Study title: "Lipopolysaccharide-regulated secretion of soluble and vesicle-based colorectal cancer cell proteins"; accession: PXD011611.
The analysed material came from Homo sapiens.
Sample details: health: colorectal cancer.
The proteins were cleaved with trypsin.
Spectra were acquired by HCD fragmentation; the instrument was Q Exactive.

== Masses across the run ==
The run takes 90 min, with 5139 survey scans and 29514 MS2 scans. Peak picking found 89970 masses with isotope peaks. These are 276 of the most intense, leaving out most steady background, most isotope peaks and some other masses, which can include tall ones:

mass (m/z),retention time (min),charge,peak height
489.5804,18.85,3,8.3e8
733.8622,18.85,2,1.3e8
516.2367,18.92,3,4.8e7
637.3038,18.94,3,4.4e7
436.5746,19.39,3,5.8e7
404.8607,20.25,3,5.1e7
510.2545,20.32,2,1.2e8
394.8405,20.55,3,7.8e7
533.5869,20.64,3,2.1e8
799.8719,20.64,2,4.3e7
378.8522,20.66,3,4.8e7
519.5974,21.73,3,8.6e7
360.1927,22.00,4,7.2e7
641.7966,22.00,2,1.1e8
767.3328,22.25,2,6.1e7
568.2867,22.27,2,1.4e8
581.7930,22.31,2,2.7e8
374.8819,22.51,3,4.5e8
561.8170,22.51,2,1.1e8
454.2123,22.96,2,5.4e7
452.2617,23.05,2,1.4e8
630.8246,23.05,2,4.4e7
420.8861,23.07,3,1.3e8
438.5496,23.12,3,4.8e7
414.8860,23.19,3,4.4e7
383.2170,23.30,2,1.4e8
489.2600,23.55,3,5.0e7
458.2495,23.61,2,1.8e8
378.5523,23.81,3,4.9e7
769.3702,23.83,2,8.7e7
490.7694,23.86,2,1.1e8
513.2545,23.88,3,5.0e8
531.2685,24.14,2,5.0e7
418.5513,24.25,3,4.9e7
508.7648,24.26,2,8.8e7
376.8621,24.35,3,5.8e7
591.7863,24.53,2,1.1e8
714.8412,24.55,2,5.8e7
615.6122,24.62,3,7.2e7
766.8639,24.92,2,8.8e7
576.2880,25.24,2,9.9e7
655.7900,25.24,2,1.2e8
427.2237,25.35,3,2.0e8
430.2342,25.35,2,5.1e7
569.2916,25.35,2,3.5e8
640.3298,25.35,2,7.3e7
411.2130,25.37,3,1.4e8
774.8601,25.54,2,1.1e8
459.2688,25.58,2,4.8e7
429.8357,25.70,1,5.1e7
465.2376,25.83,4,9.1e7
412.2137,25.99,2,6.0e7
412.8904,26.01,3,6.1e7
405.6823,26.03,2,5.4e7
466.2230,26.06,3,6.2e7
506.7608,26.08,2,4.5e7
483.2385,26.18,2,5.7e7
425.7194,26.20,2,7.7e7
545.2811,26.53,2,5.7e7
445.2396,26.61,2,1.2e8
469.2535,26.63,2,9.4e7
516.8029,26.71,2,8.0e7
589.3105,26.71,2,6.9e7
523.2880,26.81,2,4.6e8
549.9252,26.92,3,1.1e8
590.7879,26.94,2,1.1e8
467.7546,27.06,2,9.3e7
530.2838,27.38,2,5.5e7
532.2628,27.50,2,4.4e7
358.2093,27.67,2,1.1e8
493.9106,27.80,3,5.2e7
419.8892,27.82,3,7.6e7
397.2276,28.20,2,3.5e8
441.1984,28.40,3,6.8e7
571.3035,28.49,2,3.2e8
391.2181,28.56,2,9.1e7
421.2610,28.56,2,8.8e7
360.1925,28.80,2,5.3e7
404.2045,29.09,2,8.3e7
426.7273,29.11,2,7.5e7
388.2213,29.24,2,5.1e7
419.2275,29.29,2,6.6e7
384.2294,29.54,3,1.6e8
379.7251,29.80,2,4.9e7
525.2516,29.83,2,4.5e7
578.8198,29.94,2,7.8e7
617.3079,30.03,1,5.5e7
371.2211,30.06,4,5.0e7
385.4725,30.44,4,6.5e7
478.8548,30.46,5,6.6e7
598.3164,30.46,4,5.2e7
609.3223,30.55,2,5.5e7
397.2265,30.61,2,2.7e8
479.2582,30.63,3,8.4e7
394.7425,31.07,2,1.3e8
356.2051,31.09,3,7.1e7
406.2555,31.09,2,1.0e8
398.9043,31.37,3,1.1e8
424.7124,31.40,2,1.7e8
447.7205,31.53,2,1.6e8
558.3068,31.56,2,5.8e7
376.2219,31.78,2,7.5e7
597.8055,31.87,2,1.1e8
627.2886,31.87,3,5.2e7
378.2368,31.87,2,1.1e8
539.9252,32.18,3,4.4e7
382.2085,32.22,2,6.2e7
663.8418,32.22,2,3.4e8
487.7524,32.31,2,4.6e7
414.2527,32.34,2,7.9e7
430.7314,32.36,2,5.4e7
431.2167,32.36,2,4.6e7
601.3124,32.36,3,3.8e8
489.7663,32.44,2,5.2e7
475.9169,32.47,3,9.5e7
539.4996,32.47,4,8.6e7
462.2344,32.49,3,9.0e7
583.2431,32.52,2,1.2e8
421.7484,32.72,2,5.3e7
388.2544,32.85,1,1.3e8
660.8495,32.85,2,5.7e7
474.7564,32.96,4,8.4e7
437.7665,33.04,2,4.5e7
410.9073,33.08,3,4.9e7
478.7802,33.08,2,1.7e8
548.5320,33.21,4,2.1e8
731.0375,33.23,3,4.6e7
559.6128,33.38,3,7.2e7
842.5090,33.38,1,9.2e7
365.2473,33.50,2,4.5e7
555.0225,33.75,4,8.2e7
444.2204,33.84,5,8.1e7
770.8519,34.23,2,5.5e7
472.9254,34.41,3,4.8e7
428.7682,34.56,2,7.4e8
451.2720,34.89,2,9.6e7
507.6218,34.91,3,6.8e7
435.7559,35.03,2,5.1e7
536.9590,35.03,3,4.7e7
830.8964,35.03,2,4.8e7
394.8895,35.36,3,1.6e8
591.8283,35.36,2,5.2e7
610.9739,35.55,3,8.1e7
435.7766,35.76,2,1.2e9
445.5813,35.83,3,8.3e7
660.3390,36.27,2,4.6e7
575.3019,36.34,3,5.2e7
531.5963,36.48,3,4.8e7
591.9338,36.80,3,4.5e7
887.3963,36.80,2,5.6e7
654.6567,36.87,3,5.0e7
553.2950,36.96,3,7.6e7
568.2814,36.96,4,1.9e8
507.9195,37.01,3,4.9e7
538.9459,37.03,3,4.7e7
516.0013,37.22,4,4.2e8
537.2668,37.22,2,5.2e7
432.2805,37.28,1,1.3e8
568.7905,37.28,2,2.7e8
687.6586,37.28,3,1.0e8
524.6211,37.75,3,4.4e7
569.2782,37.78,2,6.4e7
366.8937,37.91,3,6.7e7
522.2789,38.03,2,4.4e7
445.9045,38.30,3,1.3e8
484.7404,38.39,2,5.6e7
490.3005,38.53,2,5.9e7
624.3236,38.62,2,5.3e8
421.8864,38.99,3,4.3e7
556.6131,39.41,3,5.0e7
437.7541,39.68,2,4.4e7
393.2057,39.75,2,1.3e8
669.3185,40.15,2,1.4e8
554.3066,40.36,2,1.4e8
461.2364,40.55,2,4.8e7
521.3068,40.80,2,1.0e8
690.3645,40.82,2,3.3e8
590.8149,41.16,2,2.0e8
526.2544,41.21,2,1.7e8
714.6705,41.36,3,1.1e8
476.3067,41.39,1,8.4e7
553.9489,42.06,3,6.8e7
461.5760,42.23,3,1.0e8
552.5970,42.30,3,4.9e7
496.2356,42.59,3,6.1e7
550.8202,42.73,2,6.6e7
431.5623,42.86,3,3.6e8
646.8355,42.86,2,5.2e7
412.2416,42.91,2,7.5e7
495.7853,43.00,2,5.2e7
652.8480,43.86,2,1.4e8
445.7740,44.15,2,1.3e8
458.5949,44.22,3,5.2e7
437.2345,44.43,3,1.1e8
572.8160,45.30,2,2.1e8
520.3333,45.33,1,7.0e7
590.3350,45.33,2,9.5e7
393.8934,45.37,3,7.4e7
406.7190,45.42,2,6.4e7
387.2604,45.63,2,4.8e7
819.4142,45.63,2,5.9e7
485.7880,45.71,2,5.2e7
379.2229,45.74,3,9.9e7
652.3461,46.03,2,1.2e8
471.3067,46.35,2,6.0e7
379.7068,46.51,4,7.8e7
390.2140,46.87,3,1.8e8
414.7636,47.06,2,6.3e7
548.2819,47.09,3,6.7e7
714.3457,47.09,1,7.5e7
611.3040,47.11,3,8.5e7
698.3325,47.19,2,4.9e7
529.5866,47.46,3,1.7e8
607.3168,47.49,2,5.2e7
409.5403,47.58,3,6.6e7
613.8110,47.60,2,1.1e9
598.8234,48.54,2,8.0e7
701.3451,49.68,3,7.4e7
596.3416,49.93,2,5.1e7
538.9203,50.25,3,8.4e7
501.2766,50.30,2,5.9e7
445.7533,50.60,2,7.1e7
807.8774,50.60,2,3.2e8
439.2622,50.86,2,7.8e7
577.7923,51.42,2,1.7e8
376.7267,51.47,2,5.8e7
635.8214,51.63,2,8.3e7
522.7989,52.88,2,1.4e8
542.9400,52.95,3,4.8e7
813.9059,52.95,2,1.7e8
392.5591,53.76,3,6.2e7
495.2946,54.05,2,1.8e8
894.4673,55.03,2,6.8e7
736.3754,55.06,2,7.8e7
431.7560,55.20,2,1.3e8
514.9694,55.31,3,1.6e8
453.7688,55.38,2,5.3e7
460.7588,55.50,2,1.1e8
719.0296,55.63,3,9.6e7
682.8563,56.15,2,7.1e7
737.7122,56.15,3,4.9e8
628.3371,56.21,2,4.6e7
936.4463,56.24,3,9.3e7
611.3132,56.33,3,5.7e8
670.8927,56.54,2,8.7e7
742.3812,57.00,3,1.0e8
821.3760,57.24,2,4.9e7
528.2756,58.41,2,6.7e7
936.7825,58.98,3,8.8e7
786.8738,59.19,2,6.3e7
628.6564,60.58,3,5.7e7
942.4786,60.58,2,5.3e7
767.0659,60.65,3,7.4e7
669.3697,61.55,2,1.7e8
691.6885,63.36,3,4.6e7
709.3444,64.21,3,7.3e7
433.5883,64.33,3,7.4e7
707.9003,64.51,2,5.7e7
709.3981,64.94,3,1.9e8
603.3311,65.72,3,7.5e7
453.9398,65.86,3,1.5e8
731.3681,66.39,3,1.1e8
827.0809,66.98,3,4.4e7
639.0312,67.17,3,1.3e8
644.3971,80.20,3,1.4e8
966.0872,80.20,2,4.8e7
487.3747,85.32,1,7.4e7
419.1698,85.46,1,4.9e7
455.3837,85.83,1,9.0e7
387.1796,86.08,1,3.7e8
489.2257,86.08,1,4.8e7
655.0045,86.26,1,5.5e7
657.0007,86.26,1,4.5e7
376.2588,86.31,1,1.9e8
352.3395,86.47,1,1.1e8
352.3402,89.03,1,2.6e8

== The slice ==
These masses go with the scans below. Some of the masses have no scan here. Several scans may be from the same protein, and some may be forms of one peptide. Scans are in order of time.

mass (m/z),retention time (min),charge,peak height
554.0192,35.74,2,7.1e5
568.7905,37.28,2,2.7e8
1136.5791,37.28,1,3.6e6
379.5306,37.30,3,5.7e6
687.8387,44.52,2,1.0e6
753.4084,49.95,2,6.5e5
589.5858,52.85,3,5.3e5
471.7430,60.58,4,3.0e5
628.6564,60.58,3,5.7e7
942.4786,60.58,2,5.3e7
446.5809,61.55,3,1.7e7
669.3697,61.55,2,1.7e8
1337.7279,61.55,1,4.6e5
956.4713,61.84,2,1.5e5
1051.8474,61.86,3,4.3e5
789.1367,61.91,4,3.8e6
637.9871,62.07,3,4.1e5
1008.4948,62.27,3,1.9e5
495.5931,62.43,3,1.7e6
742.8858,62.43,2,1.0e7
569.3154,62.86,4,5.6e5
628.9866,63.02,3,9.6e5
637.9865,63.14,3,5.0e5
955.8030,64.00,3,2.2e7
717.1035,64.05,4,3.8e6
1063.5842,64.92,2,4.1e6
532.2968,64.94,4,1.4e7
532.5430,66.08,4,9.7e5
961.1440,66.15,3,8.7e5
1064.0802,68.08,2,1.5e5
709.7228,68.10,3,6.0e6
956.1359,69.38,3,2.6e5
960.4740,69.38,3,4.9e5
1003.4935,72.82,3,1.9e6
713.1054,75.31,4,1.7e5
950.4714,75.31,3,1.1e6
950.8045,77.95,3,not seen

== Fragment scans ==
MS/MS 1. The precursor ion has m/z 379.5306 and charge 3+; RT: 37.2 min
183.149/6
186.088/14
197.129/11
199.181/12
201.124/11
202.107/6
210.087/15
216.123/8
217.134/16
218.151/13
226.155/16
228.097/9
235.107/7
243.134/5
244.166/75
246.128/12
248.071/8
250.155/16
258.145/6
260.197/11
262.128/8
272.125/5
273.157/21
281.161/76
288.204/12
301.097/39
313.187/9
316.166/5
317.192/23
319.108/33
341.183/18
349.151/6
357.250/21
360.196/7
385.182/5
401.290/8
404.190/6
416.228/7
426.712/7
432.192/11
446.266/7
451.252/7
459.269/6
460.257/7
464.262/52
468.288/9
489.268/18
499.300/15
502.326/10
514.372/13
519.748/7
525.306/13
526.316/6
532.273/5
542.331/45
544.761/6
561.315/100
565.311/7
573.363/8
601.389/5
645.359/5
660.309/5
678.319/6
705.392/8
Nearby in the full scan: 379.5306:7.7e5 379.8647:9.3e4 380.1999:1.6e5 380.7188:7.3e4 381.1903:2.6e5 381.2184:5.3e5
Possible sequences:
#1 ASC[Carbamidomethyl]LYGQLPK, very high, 99%
What each peak is: y2-18 = 226.155 | y2 = 244.166 | b3-18 = 301.097 | b3 = 319.108 | int(YGQ) = 349.151 | y3 = 357.250 | b4 = 432.192 | y5-17 = 525.306 | y5 = 542.331 | y6 = 705.392

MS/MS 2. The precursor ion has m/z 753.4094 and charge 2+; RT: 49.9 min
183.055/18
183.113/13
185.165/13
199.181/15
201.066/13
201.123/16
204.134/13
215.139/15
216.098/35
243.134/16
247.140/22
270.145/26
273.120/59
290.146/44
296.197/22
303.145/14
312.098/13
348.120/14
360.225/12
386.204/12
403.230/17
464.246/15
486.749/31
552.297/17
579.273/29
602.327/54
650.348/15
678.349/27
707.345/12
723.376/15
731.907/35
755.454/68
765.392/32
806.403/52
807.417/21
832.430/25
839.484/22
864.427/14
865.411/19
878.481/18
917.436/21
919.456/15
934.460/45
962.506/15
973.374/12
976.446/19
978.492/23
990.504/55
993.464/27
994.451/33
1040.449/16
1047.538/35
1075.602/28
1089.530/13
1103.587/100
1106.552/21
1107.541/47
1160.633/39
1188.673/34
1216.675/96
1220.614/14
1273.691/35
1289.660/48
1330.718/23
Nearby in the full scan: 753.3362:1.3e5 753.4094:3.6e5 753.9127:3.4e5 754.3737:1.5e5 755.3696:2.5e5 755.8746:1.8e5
Possible sequences:
#1 YRPASASVSALIGGR[Deamidated], high, 90%
What each peak is: y2-17 = 216.098 | y3-17 = 273.120 | y3 = 290.146 | b2-17 = 303.145 | y4-17 = 386.204 | y4 = 403.230 | b10-18^2 = 486.749 | b11^2 = 552.297 | b8 = 832.430 | b9 = 919.456 | a10 = 962.506 | b10 = 990.504 | b11 = 1103.587 | a12 = 1188.673 | b12 = 1216.675 | b13 = 1273.691 | b14 = 1330.718

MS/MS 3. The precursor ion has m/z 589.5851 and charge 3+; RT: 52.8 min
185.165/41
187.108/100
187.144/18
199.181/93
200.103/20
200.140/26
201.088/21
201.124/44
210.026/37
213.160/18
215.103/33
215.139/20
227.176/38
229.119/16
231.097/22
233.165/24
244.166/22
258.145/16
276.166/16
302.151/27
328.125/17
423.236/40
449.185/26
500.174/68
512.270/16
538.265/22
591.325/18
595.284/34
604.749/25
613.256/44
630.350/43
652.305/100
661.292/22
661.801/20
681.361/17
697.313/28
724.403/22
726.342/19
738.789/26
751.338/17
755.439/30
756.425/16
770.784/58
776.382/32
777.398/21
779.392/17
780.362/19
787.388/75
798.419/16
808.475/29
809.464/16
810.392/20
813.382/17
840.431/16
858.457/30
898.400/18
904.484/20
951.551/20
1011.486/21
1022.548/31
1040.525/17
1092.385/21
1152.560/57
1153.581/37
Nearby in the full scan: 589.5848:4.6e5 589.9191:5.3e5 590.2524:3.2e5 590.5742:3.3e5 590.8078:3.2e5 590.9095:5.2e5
Possible sequences: no reliable match
Seems to contain ions of: DVAEAKPELSLLGDGDH, charge 3, m/z 589.29; its peaks: b2 = 215.103 | y3 = 328.125 | y5 = 500.174 | y6 = 613.256 | y7 = 726.342 | b10 = 1040.525 | y11 = 1152.560

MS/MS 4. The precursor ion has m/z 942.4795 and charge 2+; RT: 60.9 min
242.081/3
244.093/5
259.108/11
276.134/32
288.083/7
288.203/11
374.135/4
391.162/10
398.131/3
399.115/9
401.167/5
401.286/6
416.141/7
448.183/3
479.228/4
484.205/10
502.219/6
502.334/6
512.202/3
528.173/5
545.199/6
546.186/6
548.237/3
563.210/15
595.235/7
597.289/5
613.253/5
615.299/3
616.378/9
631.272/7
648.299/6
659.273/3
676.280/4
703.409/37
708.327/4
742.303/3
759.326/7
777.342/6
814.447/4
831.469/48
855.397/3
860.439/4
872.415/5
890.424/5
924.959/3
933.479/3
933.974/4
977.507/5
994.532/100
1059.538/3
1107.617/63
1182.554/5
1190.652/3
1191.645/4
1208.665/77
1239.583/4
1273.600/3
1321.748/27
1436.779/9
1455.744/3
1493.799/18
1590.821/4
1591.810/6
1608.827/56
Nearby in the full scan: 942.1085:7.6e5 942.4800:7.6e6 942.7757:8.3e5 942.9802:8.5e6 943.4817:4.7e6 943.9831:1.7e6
Possible sequences:
#1 FQDGDLTLYQSNTILR, very high, 99%
What each peak is: int(QD) = 244.093 | b2-17 = 259.108 | b2 = 276.134 | int(DGD) = 288.083 | y2 = 288.203 | b3-17 = 374.135 | b3 = 391.162 | int(DGDL) = 401.167 | y3 = 401.286 | int(QDGD) = 416.141 | b4 = 448.183 | y4 = 502.334 | b5-18 = 545.199 | b5-17 = 546.186 | b5 = 563.210 | y5 = 616.378 | b6-17 = 659.273 | y6 = 703.409 | b7-18 = 759.326 | b7 = 777.342 | y7-17 = 814.447 | y7 = 831.469 | y15-17^2 = 860.439 | b8-18 = 872.415 | b8 = 890.424 | precursor-18^2 = 933.479 | precursor-17^2 = 933.974 | y8-17 = 977.507 | y8 = 994.532 | y9 = 1107.617 | y10-18 = 1190.652 | y10-17 = 1191.645 | y10 = 1208.665 | y11 = 1321.748 | y12 = 1436.779 | y13 = 1493.799 | y14-18 = 1590.821 | y14-17 = 1591.810 | y14 = 1608.827

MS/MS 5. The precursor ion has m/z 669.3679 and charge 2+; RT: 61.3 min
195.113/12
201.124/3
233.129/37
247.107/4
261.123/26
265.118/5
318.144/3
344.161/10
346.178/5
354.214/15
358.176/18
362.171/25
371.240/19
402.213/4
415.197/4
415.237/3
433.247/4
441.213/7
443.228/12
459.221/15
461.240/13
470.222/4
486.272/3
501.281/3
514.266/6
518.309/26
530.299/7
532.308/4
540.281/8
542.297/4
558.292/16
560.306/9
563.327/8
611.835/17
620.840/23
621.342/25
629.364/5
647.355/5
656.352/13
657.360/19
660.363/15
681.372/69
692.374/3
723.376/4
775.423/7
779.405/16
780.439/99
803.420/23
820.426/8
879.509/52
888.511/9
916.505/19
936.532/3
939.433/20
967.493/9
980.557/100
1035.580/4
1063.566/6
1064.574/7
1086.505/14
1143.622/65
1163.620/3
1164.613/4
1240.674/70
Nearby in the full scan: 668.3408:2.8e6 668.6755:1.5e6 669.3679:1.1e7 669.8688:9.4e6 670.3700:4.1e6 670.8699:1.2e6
Possible sequences:
#1 PPYTVVYFPVR, very high, 99%
What each peak is: b2 = 195.113 | int(TV) = 201.124 | int(PY-28) = 233.129 | int(YT-18) = 247.107 | int(PY) = 261.123 | int(YT) = 265.118 | int(PYT-18) = 344.161 | y3-17 = 354.214 | b3 = 358.176 | int(PYT) = 362.171 | y3 = 371.240 | b4-18 = 441.213 | b4 = 459.221 | int(PYTV) = 461.240 | y4-17 = 501.281 | y4 = 518.309 | a5 = 530.299 | b5-18 = 540.281 | b5 = 558.292 | int(PYTVV) = 560.306 | y10-18^2 = 611.835 | y10^2 = 620.840 | y10^2 isotope = 621.342 | a6 = 629.364 | b6 = 657.360 | precursor-18^2 = 660.363 | y5 = 681.372 | int(PYTVVY) = 723.376 | y6 = 780.439 | b7 = 820.426 | y7 = 879.509 | b8 = 967.493 | y8 = 980.557 | y9 = 1143.622 | b10 = 1163.620 | b10 isotope = 1164.613 | y10 = 1240.674
Likely also present: RPPSAFFLFC[Carbamidomethyl]SEYRPK, charge 3, m/z 668.01; its peaks: y4 = 563.327 | b6 = 656.352 | y5 = 692.374 | y6 = 779.405 | b7 = 803.420 | b8 = 916.505 | y7 = 939.433 | b9 = 1063.566 | y8 = 1086.505

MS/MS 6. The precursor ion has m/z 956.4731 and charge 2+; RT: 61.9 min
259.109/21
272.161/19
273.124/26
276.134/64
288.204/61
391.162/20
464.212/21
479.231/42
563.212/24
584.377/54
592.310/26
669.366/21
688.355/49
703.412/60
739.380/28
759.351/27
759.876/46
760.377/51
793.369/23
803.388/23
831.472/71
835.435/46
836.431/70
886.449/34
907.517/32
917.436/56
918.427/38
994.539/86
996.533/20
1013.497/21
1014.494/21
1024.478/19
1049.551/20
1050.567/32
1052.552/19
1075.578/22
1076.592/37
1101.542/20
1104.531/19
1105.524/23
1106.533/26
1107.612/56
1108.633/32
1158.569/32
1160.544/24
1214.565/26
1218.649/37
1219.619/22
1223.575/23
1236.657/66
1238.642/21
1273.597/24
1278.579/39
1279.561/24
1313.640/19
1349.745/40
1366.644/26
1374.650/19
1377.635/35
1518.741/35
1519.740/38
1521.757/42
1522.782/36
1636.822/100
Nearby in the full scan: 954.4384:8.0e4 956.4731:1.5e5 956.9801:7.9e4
Relative to scan 4, the neutral mass is about 27.99 Da heavier. Shared peaks include scan 4's b2, b3, b5, y2, y6, y7, y8 and y9. Shifted by that mass: that scan's b8 to 918.427, y10 to 1236.657, y11 to 1349.745, y14 to 1636.822.
Possible sequences:
#1 FQDGDLT[Formyl]LYQSNTILR, high, 90%
What each peak is: b2-17 = 259.109 | b2 = 276.134 | y2 = 288.204 | b3 = 391.162 | b5 = 563.212 | y6 = 703.412 | y7 = 831.472 | b8 = 918.427 | y8 = 994.539 | y9 = 1107.612 | y10-18 = 1218.649 | y10 = 1236.657 | b11-18 = 1278.579 | b11-17 = 1279.561 | y11 = 1349.745 | y14 = 1636.822

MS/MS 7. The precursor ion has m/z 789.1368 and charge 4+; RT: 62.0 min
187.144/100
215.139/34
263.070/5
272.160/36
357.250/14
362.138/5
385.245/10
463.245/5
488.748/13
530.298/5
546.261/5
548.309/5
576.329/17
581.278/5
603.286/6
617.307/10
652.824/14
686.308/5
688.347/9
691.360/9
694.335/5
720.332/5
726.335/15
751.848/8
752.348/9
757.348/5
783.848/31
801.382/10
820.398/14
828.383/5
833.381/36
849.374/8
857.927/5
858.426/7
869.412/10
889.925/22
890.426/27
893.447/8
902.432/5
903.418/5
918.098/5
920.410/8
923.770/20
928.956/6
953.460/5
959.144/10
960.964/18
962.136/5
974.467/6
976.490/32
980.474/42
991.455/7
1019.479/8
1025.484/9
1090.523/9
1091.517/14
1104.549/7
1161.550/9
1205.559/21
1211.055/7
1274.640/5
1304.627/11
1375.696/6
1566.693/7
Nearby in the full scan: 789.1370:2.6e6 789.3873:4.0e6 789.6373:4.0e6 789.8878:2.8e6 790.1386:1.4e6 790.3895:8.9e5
Possible sequences:
#1 TLGLYGKDQQEAALVDM[Oxidation]VNDGVEDLRC[Carbamidomethyl]K, very high, 99%
What each peak is: a2 = 187.144 | b2 = 215.139 | int(DM[Oxidation]) = 263.070 | b3 = 272.160 | a4 = 357.250 | int(VDM[Oxidation]) = 362.138 | b4 = 385.245 | y3 = 463.245 | y8^2 = 488.748 | b5-18 = 530.298 | y9^2 = 546.261 | b5 = 548.309 | y4 = 576.329 | y10^2 = 603.286 | b11^2 = 617.307 | b12^2 = 652.824 | b13^2 = 688.347 | y5 = 691.360 | y12-64^2 = 694.335 | y12^2 = 726.335 | y13-64^2 = 751.848 | y13-64^2 isotope = 752.348 | y13^2 = 783.848 | y14-64^2 = 801.382 | y6 = 820.398 | y14^2 = 833.381 | y15-64^2 = 857.927 | y15-64^2 isotope = 858.426 | y23^3 = 869.412 | y15^2 = 889.925 | y15^2 isotope = 890.426 | y24^3 = 923.770 | y17^2 = 960.964 | y8 = 976.490 | y26^3 = 980.474 | y18^2 = 1025.484 | y9 = 1091.517 | y10 = 1205.559 | y21^2 = 1211.055 | b13 = 1375.696 | y13 = 1566.693

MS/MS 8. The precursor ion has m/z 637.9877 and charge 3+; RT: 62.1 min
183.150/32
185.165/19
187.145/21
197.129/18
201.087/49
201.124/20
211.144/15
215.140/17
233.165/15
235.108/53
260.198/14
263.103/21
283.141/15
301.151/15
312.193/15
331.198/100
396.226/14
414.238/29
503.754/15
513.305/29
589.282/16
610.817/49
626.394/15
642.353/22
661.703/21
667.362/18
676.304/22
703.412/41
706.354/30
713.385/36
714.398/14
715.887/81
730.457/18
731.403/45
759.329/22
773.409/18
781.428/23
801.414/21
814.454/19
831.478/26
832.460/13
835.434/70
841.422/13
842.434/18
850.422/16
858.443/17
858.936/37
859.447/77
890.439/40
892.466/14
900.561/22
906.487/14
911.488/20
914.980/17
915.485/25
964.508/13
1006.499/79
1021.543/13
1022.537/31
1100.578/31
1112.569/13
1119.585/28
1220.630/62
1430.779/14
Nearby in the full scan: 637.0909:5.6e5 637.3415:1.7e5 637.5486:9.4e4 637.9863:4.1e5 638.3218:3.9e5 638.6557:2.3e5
Possible sequences: no confident match

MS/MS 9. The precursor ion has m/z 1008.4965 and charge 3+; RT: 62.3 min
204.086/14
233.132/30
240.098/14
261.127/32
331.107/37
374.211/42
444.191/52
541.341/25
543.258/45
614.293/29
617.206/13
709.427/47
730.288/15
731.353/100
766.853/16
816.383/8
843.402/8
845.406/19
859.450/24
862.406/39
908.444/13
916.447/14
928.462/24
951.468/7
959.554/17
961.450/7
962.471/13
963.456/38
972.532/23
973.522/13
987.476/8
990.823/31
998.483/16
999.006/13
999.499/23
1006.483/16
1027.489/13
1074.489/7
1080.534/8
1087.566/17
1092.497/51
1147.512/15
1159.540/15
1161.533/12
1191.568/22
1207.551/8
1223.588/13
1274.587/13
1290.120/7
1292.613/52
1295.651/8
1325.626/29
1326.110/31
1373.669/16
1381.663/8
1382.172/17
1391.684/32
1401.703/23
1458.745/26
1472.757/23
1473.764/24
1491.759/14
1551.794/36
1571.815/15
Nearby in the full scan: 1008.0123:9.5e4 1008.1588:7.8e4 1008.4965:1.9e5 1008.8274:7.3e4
Possible sequences: no peptide assigned

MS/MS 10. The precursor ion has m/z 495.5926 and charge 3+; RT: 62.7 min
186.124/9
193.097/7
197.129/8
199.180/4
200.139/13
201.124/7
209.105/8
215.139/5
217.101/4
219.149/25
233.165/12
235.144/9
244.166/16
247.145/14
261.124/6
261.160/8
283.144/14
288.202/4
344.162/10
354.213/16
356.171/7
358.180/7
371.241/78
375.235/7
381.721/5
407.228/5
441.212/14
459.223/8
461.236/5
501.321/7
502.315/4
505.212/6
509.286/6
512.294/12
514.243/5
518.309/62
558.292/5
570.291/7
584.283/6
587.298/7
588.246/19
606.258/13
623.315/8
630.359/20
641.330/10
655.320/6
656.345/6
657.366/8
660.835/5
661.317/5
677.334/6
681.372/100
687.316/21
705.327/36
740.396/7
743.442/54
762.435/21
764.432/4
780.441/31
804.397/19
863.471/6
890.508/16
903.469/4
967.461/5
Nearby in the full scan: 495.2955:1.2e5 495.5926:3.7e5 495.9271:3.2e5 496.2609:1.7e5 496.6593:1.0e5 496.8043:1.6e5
Relative to scan 5, the neutral mass is about 147.03 Da heavier. Recurring here: that scan's y3, y4, y5 and y6. Moved by the same mass: scan 5's b3 to 505.212 (b4 here), b4 to 606.258 (b5 here), b5 to 705.327 (b6 here), b6 to 804.397 (b7 here), b7 to 967.461 (b8 here).
Possible sequences:
#1 M[Oxidation]PPYTVVYFPVR, very high, 99%
What each peak is: y3^2 = 186.124 | int(PV) = 197.129 | int(TV) = 201.124 | a2 = 217.101 | int(PY) = 261.124 | y3-17 = 354.213 | int(PPY) = 358.180 | y3 = 371.241 | b4-64 = 441.212 | int(PPYT) = 459.223 | b4 = 505.212 | y4 = 518.309 | int(PPYTV) = 558.292 | b5-18 = 588.246 | b5 = 606.258 | b6-64 = 641.330 | int(PPYTVV) = 657.366 | a6 = 677.334 | y5 = 681.372 | b6-18 = 687.316 | b6 = 705.327 | b7-64 = 740.396 | y6 = 780.441 | b7 = 804.397 | b8 = 967.461

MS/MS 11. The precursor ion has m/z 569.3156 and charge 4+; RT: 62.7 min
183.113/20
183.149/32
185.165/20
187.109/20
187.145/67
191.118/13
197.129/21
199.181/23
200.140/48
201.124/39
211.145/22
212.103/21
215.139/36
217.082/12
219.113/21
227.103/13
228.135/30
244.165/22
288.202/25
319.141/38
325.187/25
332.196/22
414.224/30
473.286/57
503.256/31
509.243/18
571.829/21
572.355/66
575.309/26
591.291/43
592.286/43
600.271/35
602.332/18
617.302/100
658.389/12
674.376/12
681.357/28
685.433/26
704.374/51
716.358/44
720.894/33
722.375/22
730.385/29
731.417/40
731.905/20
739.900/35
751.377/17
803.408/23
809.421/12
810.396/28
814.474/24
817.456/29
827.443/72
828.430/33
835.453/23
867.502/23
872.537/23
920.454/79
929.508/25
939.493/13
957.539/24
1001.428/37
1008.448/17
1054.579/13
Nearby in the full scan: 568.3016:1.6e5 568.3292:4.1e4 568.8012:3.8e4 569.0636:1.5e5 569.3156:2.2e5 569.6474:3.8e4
Possible sequences:
#1 LKAFLASPEYVNLPINGNGKQ as its M+1 isotope, high, 90%
What each peak is: y3 = 332.196 | y8^2 = 414.224 | y5 = 503.256 | y6-17 = 600.271 | y6 = 617.302 | y7 = 730.385 | y8-17 = 810.396 | y8 = 827.443 | b9 = 957.539 | y10 = 1054.579

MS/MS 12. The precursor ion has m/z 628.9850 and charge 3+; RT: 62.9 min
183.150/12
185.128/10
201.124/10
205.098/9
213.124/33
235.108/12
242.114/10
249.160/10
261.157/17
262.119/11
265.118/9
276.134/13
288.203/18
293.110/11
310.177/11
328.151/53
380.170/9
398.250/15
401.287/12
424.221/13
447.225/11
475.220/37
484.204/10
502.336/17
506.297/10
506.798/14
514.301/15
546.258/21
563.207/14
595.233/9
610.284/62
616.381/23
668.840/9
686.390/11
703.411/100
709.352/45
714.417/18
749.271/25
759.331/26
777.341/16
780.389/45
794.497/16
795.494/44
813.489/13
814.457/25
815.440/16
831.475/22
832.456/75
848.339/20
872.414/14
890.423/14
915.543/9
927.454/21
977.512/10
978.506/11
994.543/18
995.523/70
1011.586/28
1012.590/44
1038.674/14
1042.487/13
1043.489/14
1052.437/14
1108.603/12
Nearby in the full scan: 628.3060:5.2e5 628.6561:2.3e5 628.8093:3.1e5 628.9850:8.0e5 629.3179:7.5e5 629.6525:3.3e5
Compared with scan 4, the neutral mass is about 0.99 Da heavier. The peaks in common include that scan's b5, b7, b8, y2, y3, y4, y5 and y6. Shifted by that mass: scan 4's y7 to 832.456, y8 to 995.523, y9 to 1108.603.
Possible sequences:
#1 FQDGDLTLYQ[Deamidated]SNTILR, very high, 99%
What each peak is: b2 = 276.134 | y2 = 288.203 | y3 = 401.287 | y4 = 502.336 | b5 = 563.207 | y5 = 616.381 | y6-17 = 686.390 | y6 = 703.411 | b7-18 = 759.331 | b7 = 777.341 | y7 = 832.456 | b8-18 = 872.414 | b8 = 890.423 | y8-18 = 977.512 | y8 = 995.523 | y9 = 1108.603

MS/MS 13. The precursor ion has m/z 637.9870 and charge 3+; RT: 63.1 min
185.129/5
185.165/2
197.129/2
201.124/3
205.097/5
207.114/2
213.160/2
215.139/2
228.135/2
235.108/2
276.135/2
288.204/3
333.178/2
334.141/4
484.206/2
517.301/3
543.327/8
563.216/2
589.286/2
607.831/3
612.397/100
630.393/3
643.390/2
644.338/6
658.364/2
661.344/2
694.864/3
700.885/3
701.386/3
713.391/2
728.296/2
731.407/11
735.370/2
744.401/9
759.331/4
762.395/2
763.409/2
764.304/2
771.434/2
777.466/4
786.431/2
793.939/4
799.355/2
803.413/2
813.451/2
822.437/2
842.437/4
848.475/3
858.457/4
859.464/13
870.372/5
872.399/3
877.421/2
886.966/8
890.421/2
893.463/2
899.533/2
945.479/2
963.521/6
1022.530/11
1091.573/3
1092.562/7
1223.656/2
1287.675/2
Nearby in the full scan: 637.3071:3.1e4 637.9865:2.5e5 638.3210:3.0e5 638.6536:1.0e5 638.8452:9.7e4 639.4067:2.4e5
Possible sequences:
#1 FQDGDLTLYQS[Formyl]NTILR, very low, 25%
#2 FQDGDLTLYQSNT[Formyl]ILR, very low, 15%
#3 another sequence or form, low, 60%
Positional isomers that this scan does not fully resolve.
What each peak is, assuming the first: b2 = 276.135 | y2 = 288.204 | b5 = 563.216 | y6-18 = 713.391 | y6 = 731.407 | b7-18 = 759.331 | y7-17 = 842.437 | y7 = 859.464 | b8 = 890.421 | y8 = 1022.530

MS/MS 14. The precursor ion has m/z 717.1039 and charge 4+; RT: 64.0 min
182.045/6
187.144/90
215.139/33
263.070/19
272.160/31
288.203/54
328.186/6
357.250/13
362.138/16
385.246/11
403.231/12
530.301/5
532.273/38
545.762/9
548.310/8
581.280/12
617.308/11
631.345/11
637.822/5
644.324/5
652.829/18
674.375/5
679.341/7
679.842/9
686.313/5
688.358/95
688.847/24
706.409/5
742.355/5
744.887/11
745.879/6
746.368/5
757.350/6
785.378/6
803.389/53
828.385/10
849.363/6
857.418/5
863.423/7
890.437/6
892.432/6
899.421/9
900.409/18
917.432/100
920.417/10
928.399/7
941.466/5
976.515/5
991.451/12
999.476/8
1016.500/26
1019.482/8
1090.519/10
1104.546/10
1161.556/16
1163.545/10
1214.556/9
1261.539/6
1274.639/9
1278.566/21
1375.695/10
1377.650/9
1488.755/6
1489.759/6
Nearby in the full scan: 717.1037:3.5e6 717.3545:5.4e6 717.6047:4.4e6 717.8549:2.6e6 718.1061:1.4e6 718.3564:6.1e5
Compared with scan 7, this peptide measures about 288.13 Da lighter. Recurring here: scan 7's b2, b3, b4, b5, b11^2, b12^2 and b13. Moved by the same mass: that scan's y4 to 288.203 (y2 here), y5 to 403.231 (y3 here), y6 to 532.273 (y4 here), y8 to 688.358 (y6 here), y9 to 803.389 (y7 here).
Possible sequences:
#1 TLGLYGKDQQEAALVDM[Oxidation]VNDGVEDLR, very high, 99%
What each peak is: a2 = 187.144 | b2 = 215.139 | int(DM[Oxidation]) = 263.070 | b3 = 272.160 | y2 = 288.203 | int(LVD) = 328.186 | a4 = 357.250 | int(VDM[Oxidation]) = 362.138 | b4 = 385.246 | y3 = 403.231 | b5-18 = 530.301 | y4 = 532.273 | b5 = 548.310 | b11^2 = 617.308 | y5 = 631.345 | b12-17^2 = 644.324 | b12^2 = 652.829 | b13-18^2 = 679.341 | b13-17^2 = 679.842 | y6 = 688.358 | b14^2 = 744.887 | y7-18 = 785.378 | y7 = 803.389 | y8-18 = 899.421 | y8-17 = 900.409 | y8 = 917.432 | b9 = 976.515 | y9-17 = 999.476 | y9 = 1016.500 | y10 = 1163.545 | y11-17 = 1261.539 | y11 = 1278.566 | b13 = 1375.695 | y12 = 1377.650 | b14 = 1488.755 | b14 isotope = 1489.759

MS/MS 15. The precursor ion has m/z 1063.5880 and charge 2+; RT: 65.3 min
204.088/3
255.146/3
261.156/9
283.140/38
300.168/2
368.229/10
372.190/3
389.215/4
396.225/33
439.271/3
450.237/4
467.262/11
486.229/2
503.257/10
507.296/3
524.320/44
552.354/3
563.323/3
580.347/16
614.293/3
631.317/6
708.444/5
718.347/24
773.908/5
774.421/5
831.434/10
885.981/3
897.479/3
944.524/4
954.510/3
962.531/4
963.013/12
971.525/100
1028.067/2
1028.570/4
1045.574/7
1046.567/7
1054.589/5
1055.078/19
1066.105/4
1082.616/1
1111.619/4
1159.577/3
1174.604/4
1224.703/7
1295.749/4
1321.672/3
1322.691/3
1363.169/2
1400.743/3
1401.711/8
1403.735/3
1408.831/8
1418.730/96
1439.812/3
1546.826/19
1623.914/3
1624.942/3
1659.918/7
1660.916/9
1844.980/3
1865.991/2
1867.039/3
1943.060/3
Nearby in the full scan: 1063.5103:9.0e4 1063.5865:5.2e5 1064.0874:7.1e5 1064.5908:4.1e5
Possible sequences:
#1 ALPGQLKPFETLLSQNQGGK, very high, 99%
What each peak is: y3 = 261.156 | int(PGQ) = 283.140 | y4-17 = 372.190 | y4 = 389.215 | int(LPGQ) = 396.225 | a5 = 439.271 | b5-17 = 450.237 | b5 = 467.262 | y5-17 = 486.229 | y5 = 503.257 | int(PGQLK) = 524.320 | a6 = 552.354 | b6-17 = 563.323 | b6 = 580.347 | y6-17 = 614.293 | y6 = 631.317 | b7 = 708.444 | y7 = 718.347 | y14^2 = 773.908 | y8 = 831.434 | y16-17^2 = 885.981 | y9 = 944.524 | y18-18^2 = 962.531 | y18-17^2 = 963.013 | y18^2 = 971.525 | y19^2 = 1028.067 | y19^2 isotope = 1028.570 | y10 = 1045.574 | precursor-18^2 = 1054.589 | precursor-17^2 = 1055.078 | y11 = 1174.604 | b12 = 1295.749 | y12 = 1321.672 | y13-17 = 1401.711 | b13 = 1408.831 | y13 = 1418.730 | y14 = 1546.826 | b15 = 1623.914 | y15 = 1659.918 | y15 isotope = 1660.916 | y17 = 1844.980 | b17 = 1865.991

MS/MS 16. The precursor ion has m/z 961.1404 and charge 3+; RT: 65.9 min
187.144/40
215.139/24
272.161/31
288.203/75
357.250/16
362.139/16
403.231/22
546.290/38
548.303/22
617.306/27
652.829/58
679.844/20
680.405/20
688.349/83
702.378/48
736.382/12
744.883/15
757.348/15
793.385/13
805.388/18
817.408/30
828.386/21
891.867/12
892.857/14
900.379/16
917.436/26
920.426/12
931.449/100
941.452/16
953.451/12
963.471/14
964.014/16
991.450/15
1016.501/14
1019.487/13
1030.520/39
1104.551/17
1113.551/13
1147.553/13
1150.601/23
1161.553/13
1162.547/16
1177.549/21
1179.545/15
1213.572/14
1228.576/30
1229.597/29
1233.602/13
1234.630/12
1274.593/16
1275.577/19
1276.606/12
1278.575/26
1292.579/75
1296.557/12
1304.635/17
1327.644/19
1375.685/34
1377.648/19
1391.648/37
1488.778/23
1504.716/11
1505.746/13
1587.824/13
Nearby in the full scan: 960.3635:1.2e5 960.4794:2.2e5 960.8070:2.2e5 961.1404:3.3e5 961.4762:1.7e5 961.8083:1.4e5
Against scan 14, this peptide measures about 16.01 Da heavier. The peaks in common include scan 14's b13, b14, b14^2, y2, y3, y6, y8 and y9. Shifted by that mass: that scan's y10 to 1179.545.
Possible sequences:
#1 TLGLYGKDQQEAALVDM[Dioxidation]VNDGVEDLR, high, 90%
What each peak is: a2 = 187.144 | b2 = 215.139 | b3 = 272.161 | y2 = 288.203 | y3 = 403.231 | b5 = 548.303 | b11^2 = 617.306 | b12^2 = 652.829 | b13-17^2 = 679.844 | y6 = 688.349 | b14-17^2 = 736.382 | b14^2 = 744.883 | y8 = 917.436 | y17^2 = 953.451 | y9 = 1016.501 | b10 = 1104.551 | y10 = 1179.545 | b11 = 1233.602 | b12 = 1304.635 | b13 = 1375.685 | b14 = 1488.778 | b15 = 1587.824

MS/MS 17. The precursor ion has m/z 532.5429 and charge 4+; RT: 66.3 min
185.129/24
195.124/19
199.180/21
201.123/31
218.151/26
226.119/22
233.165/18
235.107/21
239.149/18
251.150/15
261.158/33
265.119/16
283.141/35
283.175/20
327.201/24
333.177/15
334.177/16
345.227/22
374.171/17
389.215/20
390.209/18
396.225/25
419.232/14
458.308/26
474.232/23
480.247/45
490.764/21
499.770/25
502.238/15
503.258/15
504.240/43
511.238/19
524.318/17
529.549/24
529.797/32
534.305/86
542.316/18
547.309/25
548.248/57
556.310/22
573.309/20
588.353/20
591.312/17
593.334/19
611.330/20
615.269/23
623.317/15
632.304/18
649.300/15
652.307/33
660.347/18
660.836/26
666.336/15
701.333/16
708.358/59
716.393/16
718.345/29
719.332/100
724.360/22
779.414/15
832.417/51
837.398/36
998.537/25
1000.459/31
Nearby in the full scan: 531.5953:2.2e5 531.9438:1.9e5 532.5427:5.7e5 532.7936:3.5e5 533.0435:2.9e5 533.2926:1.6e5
Relative to scan 15, the neutral mass is about 0.98 Da heavier. The peaks in common include that scan's y3 and y4. Shifted by that mass: that scan's y5 to 504.240, y6 to 632.304, y7 to 719.332, y8 to 832.417.
Possible sequences:
#1 ALPGQLKPFETLLSQN[Deamidated]QGGK, moderate, 65%
#2 ALPGQLKPFETLLSQ[Deamidated]NQGGK, very low, 20%
#3 ALPGQLKPFETLLSQNQ[Deamidated]GGK, very low, 5%
Positional isomers that this scan does not fully resolve.
What each peak is, assuming the first: b2 = 185.129 | y3 = 261.158 | y4 = 389.215 | y5 = 504.240 | y6-17 = 615.269 | y6 = 632.304 | y7 = 719.332 | y8 = 832.417

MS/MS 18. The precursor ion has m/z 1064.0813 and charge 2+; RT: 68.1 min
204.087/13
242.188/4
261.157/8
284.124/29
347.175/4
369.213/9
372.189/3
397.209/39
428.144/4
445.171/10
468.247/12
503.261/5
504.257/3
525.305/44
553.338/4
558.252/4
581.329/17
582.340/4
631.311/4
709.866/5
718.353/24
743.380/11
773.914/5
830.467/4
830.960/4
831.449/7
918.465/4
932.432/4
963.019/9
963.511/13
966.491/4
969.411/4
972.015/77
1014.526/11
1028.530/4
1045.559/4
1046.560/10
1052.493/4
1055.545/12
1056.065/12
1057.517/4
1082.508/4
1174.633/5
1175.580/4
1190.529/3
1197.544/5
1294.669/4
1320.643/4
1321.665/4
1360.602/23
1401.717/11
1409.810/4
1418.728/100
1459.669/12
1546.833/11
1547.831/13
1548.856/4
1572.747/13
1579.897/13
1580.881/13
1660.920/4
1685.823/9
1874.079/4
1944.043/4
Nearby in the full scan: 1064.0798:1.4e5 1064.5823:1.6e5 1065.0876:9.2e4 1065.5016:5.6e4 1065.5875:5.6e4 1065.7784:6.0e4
Compared with scan 15, the neutral mass is about 0.99 Da heavier. The peaks in common include that scan's y5, y6, y7, y10, y12, y13, y14 and y14^2. Shifted by that mass, divided by the ion's charge: that scan's b5 to 468.247, b6 to 581.329, b13 to 1409.810, y18^2 to 972.015.
Possible sequences:
#1 ALPGQ[Deamidated]LKPFETLLSQNQGGK, high, 95%
What each peak is: int(LK) = 242.188 | y3 = 261.157 | int(PGQ[Deamidated]) = 284.124 | y4-17 = 372.189 | int(LPGQ[Deamidated]) = 397.209 | b5 = 468.247 | y5 = 503.261 | int(PGQ[Deamidated]LK) = 525.305 | a6 = 553.338 | b6 = 581.329 | y6 = 631.311 | y13^2 = 709.866 | y7 = 718.353 | y14^2 = 773.914 | y15^2 = 830.467 | y18-18^2 = 963.019 | y18-17^2 = 963.511 | y18^2 = 972.015 | y10-17 = 1028.530 | y10 = 1045.559 | precursor-17^2 = 1055.545 | y12 = 1321.665 | y13-17 = 1401.717 | b13 = 1409.810 | y13 = 1418.728 | y14 = 1546.833 | y14 isotope = 1547.831

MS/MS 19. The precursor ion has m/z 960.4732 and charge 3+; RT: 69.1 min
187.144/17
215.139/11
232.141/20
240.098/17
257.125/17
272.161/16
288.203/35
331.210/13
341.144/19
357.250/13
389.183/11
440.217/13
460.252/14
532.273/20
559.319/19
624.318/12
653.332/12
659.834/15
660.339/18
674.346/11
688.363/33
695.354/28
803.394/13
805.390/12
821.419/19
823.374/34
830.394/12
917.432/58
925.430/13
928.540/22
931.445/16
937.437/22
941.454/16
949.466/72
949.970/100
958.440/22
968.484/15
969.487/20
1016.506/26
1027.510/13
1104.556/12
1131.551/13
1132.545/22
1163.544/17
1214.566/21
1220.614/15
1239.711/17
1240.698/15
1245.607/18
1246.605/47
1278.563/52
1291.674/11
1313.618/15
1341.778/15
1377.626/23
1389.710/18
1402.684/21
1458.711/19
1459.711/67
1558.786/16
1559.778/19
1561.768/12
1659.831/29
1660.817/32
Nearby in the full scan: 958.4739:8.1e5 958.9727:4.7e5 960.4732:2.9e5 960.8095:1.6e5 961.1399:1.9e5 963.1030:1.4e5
Relative to scan 14, the neutral mass is about 14.01 Da heavier. Recurring here: scan 14's y4, y6, y7, y8, y9, y10, y11 and y12. Shifted by that mass, divided by the ion's charge: scan 14's b11^2 to 624.318, b12^2 to 659.834, b13 to 1389.710.
Possible sequences:
#1 TLGLYGKDQQE[Methyl]AALVDM[Oxidation]VNDGVEDLR, high, 85%
#2 another sequence or form, very low, 15%
What each peak is: a2 = 187.144 | b2 = 215.139 | b3 = 272.161 | y2 = 288.203 | y4 = 532.273 | b11^2 = 624.318 | b12^2 = 659.834 | b12^2 isotope = 660.339 | y6 = 688.363 | b13^2 = 695.354 | y7 = 803.394 | y8 = 917.432 | y9 = 1016.506 | b10 = 1104.556 | y10 = 1163.544 | y11-64 = 1214.566 | y11 = 1278.563 | y12 = 1377.626 | b13 = 1389.710 | y14 = 1561.768

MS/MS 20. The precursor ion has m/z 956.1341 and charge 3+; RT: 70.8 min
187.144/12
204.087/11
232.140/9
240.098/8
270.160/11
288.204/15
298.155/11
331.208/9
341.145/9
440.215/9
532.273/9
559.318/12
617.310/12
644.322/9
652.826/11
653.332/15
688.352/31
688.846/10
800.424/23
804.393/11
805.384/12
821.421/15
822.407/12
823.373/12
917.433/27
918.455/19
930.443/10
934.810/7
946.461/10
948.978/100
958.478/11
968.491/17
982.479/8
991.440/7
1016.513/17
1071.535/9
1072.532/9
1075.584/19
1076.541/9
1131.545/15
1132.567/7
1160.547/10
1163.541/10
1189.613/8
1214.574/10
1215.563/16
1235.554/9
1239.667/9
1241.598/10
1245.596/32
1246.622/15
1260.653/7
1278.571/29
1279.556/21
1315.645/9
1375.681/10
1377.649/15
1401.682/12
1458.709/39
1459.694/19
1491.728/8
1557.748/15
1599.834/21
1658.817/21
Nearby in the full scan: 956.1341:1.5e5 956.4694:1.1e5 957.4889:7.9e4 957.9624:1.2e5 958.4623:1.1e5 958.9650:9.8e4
Possible sequences:
#1 TLGLYGKDQQEAALVDM[Oxidation]VNDGVEDLR as its M+1 isotope, low, 60%
#2 TLGLYGKDQQ[Deamidated]EAALVDM[Oxidation]VNDGVEDLR, very low, 5%
#3 another sequence or form, very low, 35%
What each peak is, assuming the first: a2 = 187.144 | y2 = 288.204 | y4 = 532.273 | b11^2 = 617.310 | b12-17^2 = 644.322 | b12^2 = 652.826 | b12^2 isotope = 653.332 | y6 = 688.352 | y8 = 917.433 | y9 = 1016.513 | y10 = 1163.541 | y11-64 = 1214.574 | y11 = 1278.571 | b13 = 1375.681 | y12 = 1377.649

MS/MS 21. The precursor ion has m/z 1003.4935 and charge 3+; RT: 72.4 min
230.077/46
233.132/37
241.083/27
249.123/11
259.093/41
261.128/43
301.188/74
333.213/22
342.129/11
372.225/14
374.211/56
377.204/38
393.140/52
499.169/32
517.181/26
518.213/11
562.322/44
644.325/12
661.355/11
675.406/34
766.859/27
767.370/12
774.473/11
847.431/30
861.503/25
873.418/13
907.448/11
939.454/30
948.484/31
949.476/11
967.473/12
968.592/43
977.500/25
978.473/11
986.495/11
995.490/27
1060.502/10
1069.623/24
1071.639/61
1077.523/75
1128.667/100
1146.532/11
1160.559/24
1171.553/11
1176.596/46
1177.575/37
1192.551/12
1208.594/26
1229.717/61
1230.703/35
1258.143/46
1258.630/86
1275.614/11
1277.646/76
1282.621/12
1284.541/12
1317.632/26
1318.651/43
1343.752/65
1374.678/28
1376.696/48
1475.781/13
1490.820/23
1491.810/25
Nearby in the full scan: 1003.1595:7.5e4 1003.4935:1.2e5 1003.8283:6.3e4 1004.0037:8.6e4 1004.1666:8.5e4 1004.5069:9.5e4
Possible sequences:
#1 M[Oxidation]LLADQGQSWKEEVVTVETWQEGSLK as its M+1 isotope, high, 85%
#2 another sequence or form, very low, 15%
What each peak is: a2 = 233.132 | b2 = 261.128 | b3 = 374.211 | y6-17 = 644.325 | y6 = 661.355 | b13^2 = 766.859 | y7 = 847.431 | b8 = 873.418 | b16-18^2 = 907.448 | y8 = 948.484 | y9-17 = 1060.502 | y9 = 1077.523 | b10 = 1146.532 | y10 = 1176.596 | y11 = 1277.646 | y23^2 = 1317.632 | y12 = 1376.696 | y13 = 1475.781

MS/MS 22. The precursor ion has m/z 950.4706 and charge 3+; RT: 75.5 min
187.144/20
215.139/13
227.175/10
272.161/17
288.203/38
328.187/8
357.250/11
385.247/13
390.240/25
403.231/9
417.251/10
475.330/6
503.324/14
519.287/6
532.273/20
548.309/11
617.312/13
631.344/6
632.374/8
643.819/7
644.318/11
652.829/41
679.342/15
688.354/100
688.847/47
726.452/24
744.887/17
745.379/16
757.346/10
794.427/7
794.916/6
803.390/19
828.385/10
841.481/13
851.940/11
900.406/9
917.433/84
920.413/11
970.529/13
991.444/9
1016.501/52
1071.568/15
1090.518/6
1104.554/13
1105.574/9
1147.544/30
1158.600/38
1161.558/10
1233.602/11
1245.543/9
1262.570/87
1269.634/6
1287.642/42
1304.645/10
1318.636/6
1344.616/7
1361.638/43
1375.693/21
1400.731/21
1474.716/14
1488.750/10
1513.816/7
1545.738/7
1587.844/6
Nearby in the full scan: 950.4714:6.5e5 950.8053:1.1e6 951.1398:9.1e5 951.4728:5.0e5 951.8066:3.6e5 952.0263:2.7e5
Compared with scan 14, the neutral mass is about 16.00 Da lighter. Shared peaks include that scan's y2, y3, y4, y5, y6, y7, y8 and y9. Shifted by that mass: that scan's y10 to 1147.544, y11 to 1262.570, y12 to 1361.638.
Possible sequences:
#1 TLGLYGKDQQEAALVDMVNDGVEDLR, very high, 99%
What each peak is: a2 = 187.144 | b2 = 215.139 | b3 = 272.161 | y2 = 288.203 | int(LVD) = 328.187 | a4 = 357.250 | b4 = 385.247 | y3 = 403.231 | y4 = 532.273 | b5 = 548.309 | b11^2 = 617.312 | y5 = 631.344 | b12-18^2 = 643.819 | b12-17^2 = 644.318 | b12^2 = 652.829 | b13-18^2 = 679.342 | y6 = 688.354 | b14^2 = 744.887 | b15^2 = 794.427 | y7 = 803.390 | b16^2 = 851.940 | y8-17 = 900.406 | y8 = 917.433 | y9 = 1016.501 | b10 = 1104.554 | y10 = 1147.544 | b11 = 1233.602 | y11-17 = 1245.543 | y11 = 1262.570 | b12-17 = 1287.642 | b12 = 1304.645 | y12-17 = 1344.616 | y12 = 1361.638 | b13 = 1375.693 | y13 = 1474.716 | b14 = 1488.750 | y14 = 1545.738 | b15 = 1587.844

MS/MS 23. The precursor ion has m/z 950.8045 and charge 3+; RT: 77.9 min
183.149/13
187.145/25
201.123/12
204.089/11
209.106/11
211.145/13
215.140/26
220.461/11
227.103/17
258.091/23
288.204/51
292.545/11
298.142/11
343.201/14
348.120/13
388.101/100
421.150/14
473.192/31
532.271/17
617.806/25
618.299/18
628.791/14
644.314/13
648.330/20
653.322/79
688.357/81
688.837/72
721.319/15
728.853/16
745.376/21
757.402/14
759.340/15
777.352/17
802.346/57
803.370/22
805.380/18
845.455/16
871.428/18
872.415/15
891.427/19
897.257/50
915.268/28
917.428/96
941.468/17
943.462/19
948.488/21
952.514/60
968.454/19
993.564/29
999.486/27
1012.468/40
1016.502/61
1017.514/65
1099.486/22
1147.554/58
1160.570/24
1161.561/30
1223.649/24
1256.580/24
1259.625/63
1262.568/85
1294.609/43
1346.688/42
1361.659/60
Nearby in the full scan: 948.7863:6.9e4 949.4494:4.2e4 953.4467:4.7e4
Possible sequences:
#1 TLGLYGKDQQ[Deamidated]EAALVDMVNDGVEDLR, low, 40%
#2 TLGLYGKDQ[Deamidated]QEAALVDMVNDGVEDLR, low, 40%
#3 another sequence or form, very low, 20%
Positional isomers that this scan does not fully resolve.
What each peak is, assuming the first: a2 = 187.145 | b2 = 215.140 | y2 = 288.204 | y4 = 532.271 | b11^2 = 617.806 | b12-18^2 = 644.314 | b12^2 = 653.322 | y6 = 688.357 | b13^2 = 688.837 | y13-18^2 = 728.853 | b14^2 = 745.376 | y8 = 917.428 | y9-17 = 999.486 | y9 = 1016.502 | y9 isotope = 1017.514 | y10 = 1147.554 | y11 = 1262.568 | y12 = 1361.659

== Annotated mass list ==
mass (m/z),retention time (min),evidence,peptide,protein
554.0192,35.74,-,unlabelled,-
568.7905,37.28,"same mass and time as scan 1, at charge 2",ASC[Carbamidomethyl]LYGQLPK,GSTP1
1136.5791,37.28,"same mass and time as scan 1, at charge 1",ASC[Carbamidomethyl]LYGQLPK,GSTP1
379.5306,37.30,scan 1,ASC[Carbamidomethyl]LYGQLPK,GSTP1
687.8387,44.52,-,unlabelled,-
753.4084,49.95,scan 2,YRPASASVSALIGGR[Deamidated],a variant or close relative of CRK
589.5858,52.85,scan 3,unlabelled,-
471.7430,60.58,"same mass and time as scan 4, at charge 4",FQDGDLTLYQSNTILR,GSTP1
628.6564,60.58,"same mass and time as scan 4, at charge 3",FQDGDLTLYQSNTILR,GSTP1
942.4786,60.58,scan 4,FQDGDLTLYQSNTILR,GSTP1
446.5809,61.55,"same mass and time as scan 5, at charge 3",PPYTVVYFPVR,GSTP1
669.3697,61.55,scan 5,PPYTVVYFPVR,GSTP1
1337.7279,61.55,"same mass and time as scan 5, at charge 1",PPYTVVYFPVR,GSTP1
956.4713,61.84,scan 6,FQDGDLT[Formyl]LYQSNTILR,GSTP1
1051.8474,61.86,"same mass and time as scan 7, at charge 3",TLGLYGKDQQEAALVDM[Oxidation]VNDGVEDLRC[Carbamidomethyl]K,GSTP1
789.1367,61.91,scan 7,TLGLYGKDQQEAALVDM[Oxidation]VNDGVEDLRC[Carbamidomethyl]K,GSTP1
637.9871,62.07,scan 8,unlabelled,-
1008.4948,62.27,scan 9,unlabelled,-
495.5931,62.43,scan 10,M[Oxidation]PPYTVVYFPVR,GSTP1
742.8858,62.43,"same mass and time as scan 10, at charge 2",M[Oxidation]PPYTVVYFPVR,GSTP1
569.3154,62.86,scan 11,LKAFLASPEYVNLPINGNGKQ as its M+1 isotope,GSTP1
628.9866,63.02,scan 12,FQDGDLTLYQ[Deamidated]SNTILR,GSTP1
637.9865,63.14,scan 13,FQDGDLTLYQS[Formyl]NTILR (only a guess),"GSTP1, if the peptide is right"
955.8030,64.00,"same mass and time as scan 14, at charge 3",TLGLYGKDQQEAALVDM[Oxidation]VNDGVEDLR,GSTP1
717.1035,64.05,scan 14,TLGLYGKDQQEAALVDM[Oxidation]VNDGVEDLR,GSTP1
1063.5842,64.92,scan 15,ALPGQLKPFETLLSQNQGGK,GSTP1
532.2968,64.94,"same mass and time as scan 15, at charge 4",ALPGQLKPFETLLSQNQGGK,GSTP1
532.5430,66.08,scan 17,ALPGQLKPFETLLSQN[Deamidated]QGGK (site uncertain),GSTP1
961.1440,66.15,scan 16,TLGLYGKDQQEAALVDM[Dioxidation]VNDGVEDLR,GSTP1
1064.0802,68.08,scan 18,ALPGQ[Deamidated]LKPFETLLSQNQGGK,GSTP1
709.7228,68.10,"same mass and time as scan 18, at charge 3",ALPGQ[Deamidated]LKPFETLLSQNQGGK,GSTP1
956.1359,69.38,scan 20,TLGLYGKDQQEAALVDM[Oxidation]VNDGVEDLR as its M+1 isotope (uncertain),"GSTP1, if the peptide is right"
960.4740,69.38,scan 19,TLGLYGKDQQE[Methyl]AALVDM[Oxidation]VNDGVEDLR,GSTP1
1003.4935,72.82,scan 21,M[Oxidation]LLADQGQSWKEEVVTVETWQEGSLK as its M+1 isotope,GSTP1
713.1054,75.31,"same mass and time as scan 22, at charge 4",TLGLYGKDQQEAALVDMVNDGVEDLR,GSTP1
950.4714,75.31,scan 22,TLGLYGKDQQEAALVDMVNDGVEDLR,GSTP1
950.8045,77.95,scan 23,TLGLYGKDQQ[Deamidated]EAALVDMVNDGVEDLR (only a guess),"GSTP1, if the peptide is right"

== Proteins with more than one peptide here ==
- Scans 1, 4, 5, 6, 7, 10, 11, 12, 14, 15, 16, 17, 18, 19, 21 and 22: 9 peptides of Glutathione S-transferase P (GSTP1, P09211). These scans cover residues 1-12, 20-71, 76-103, 122-141 and 190-210 of its 210 residues. Scans 13, 20 and 23 may belong here too.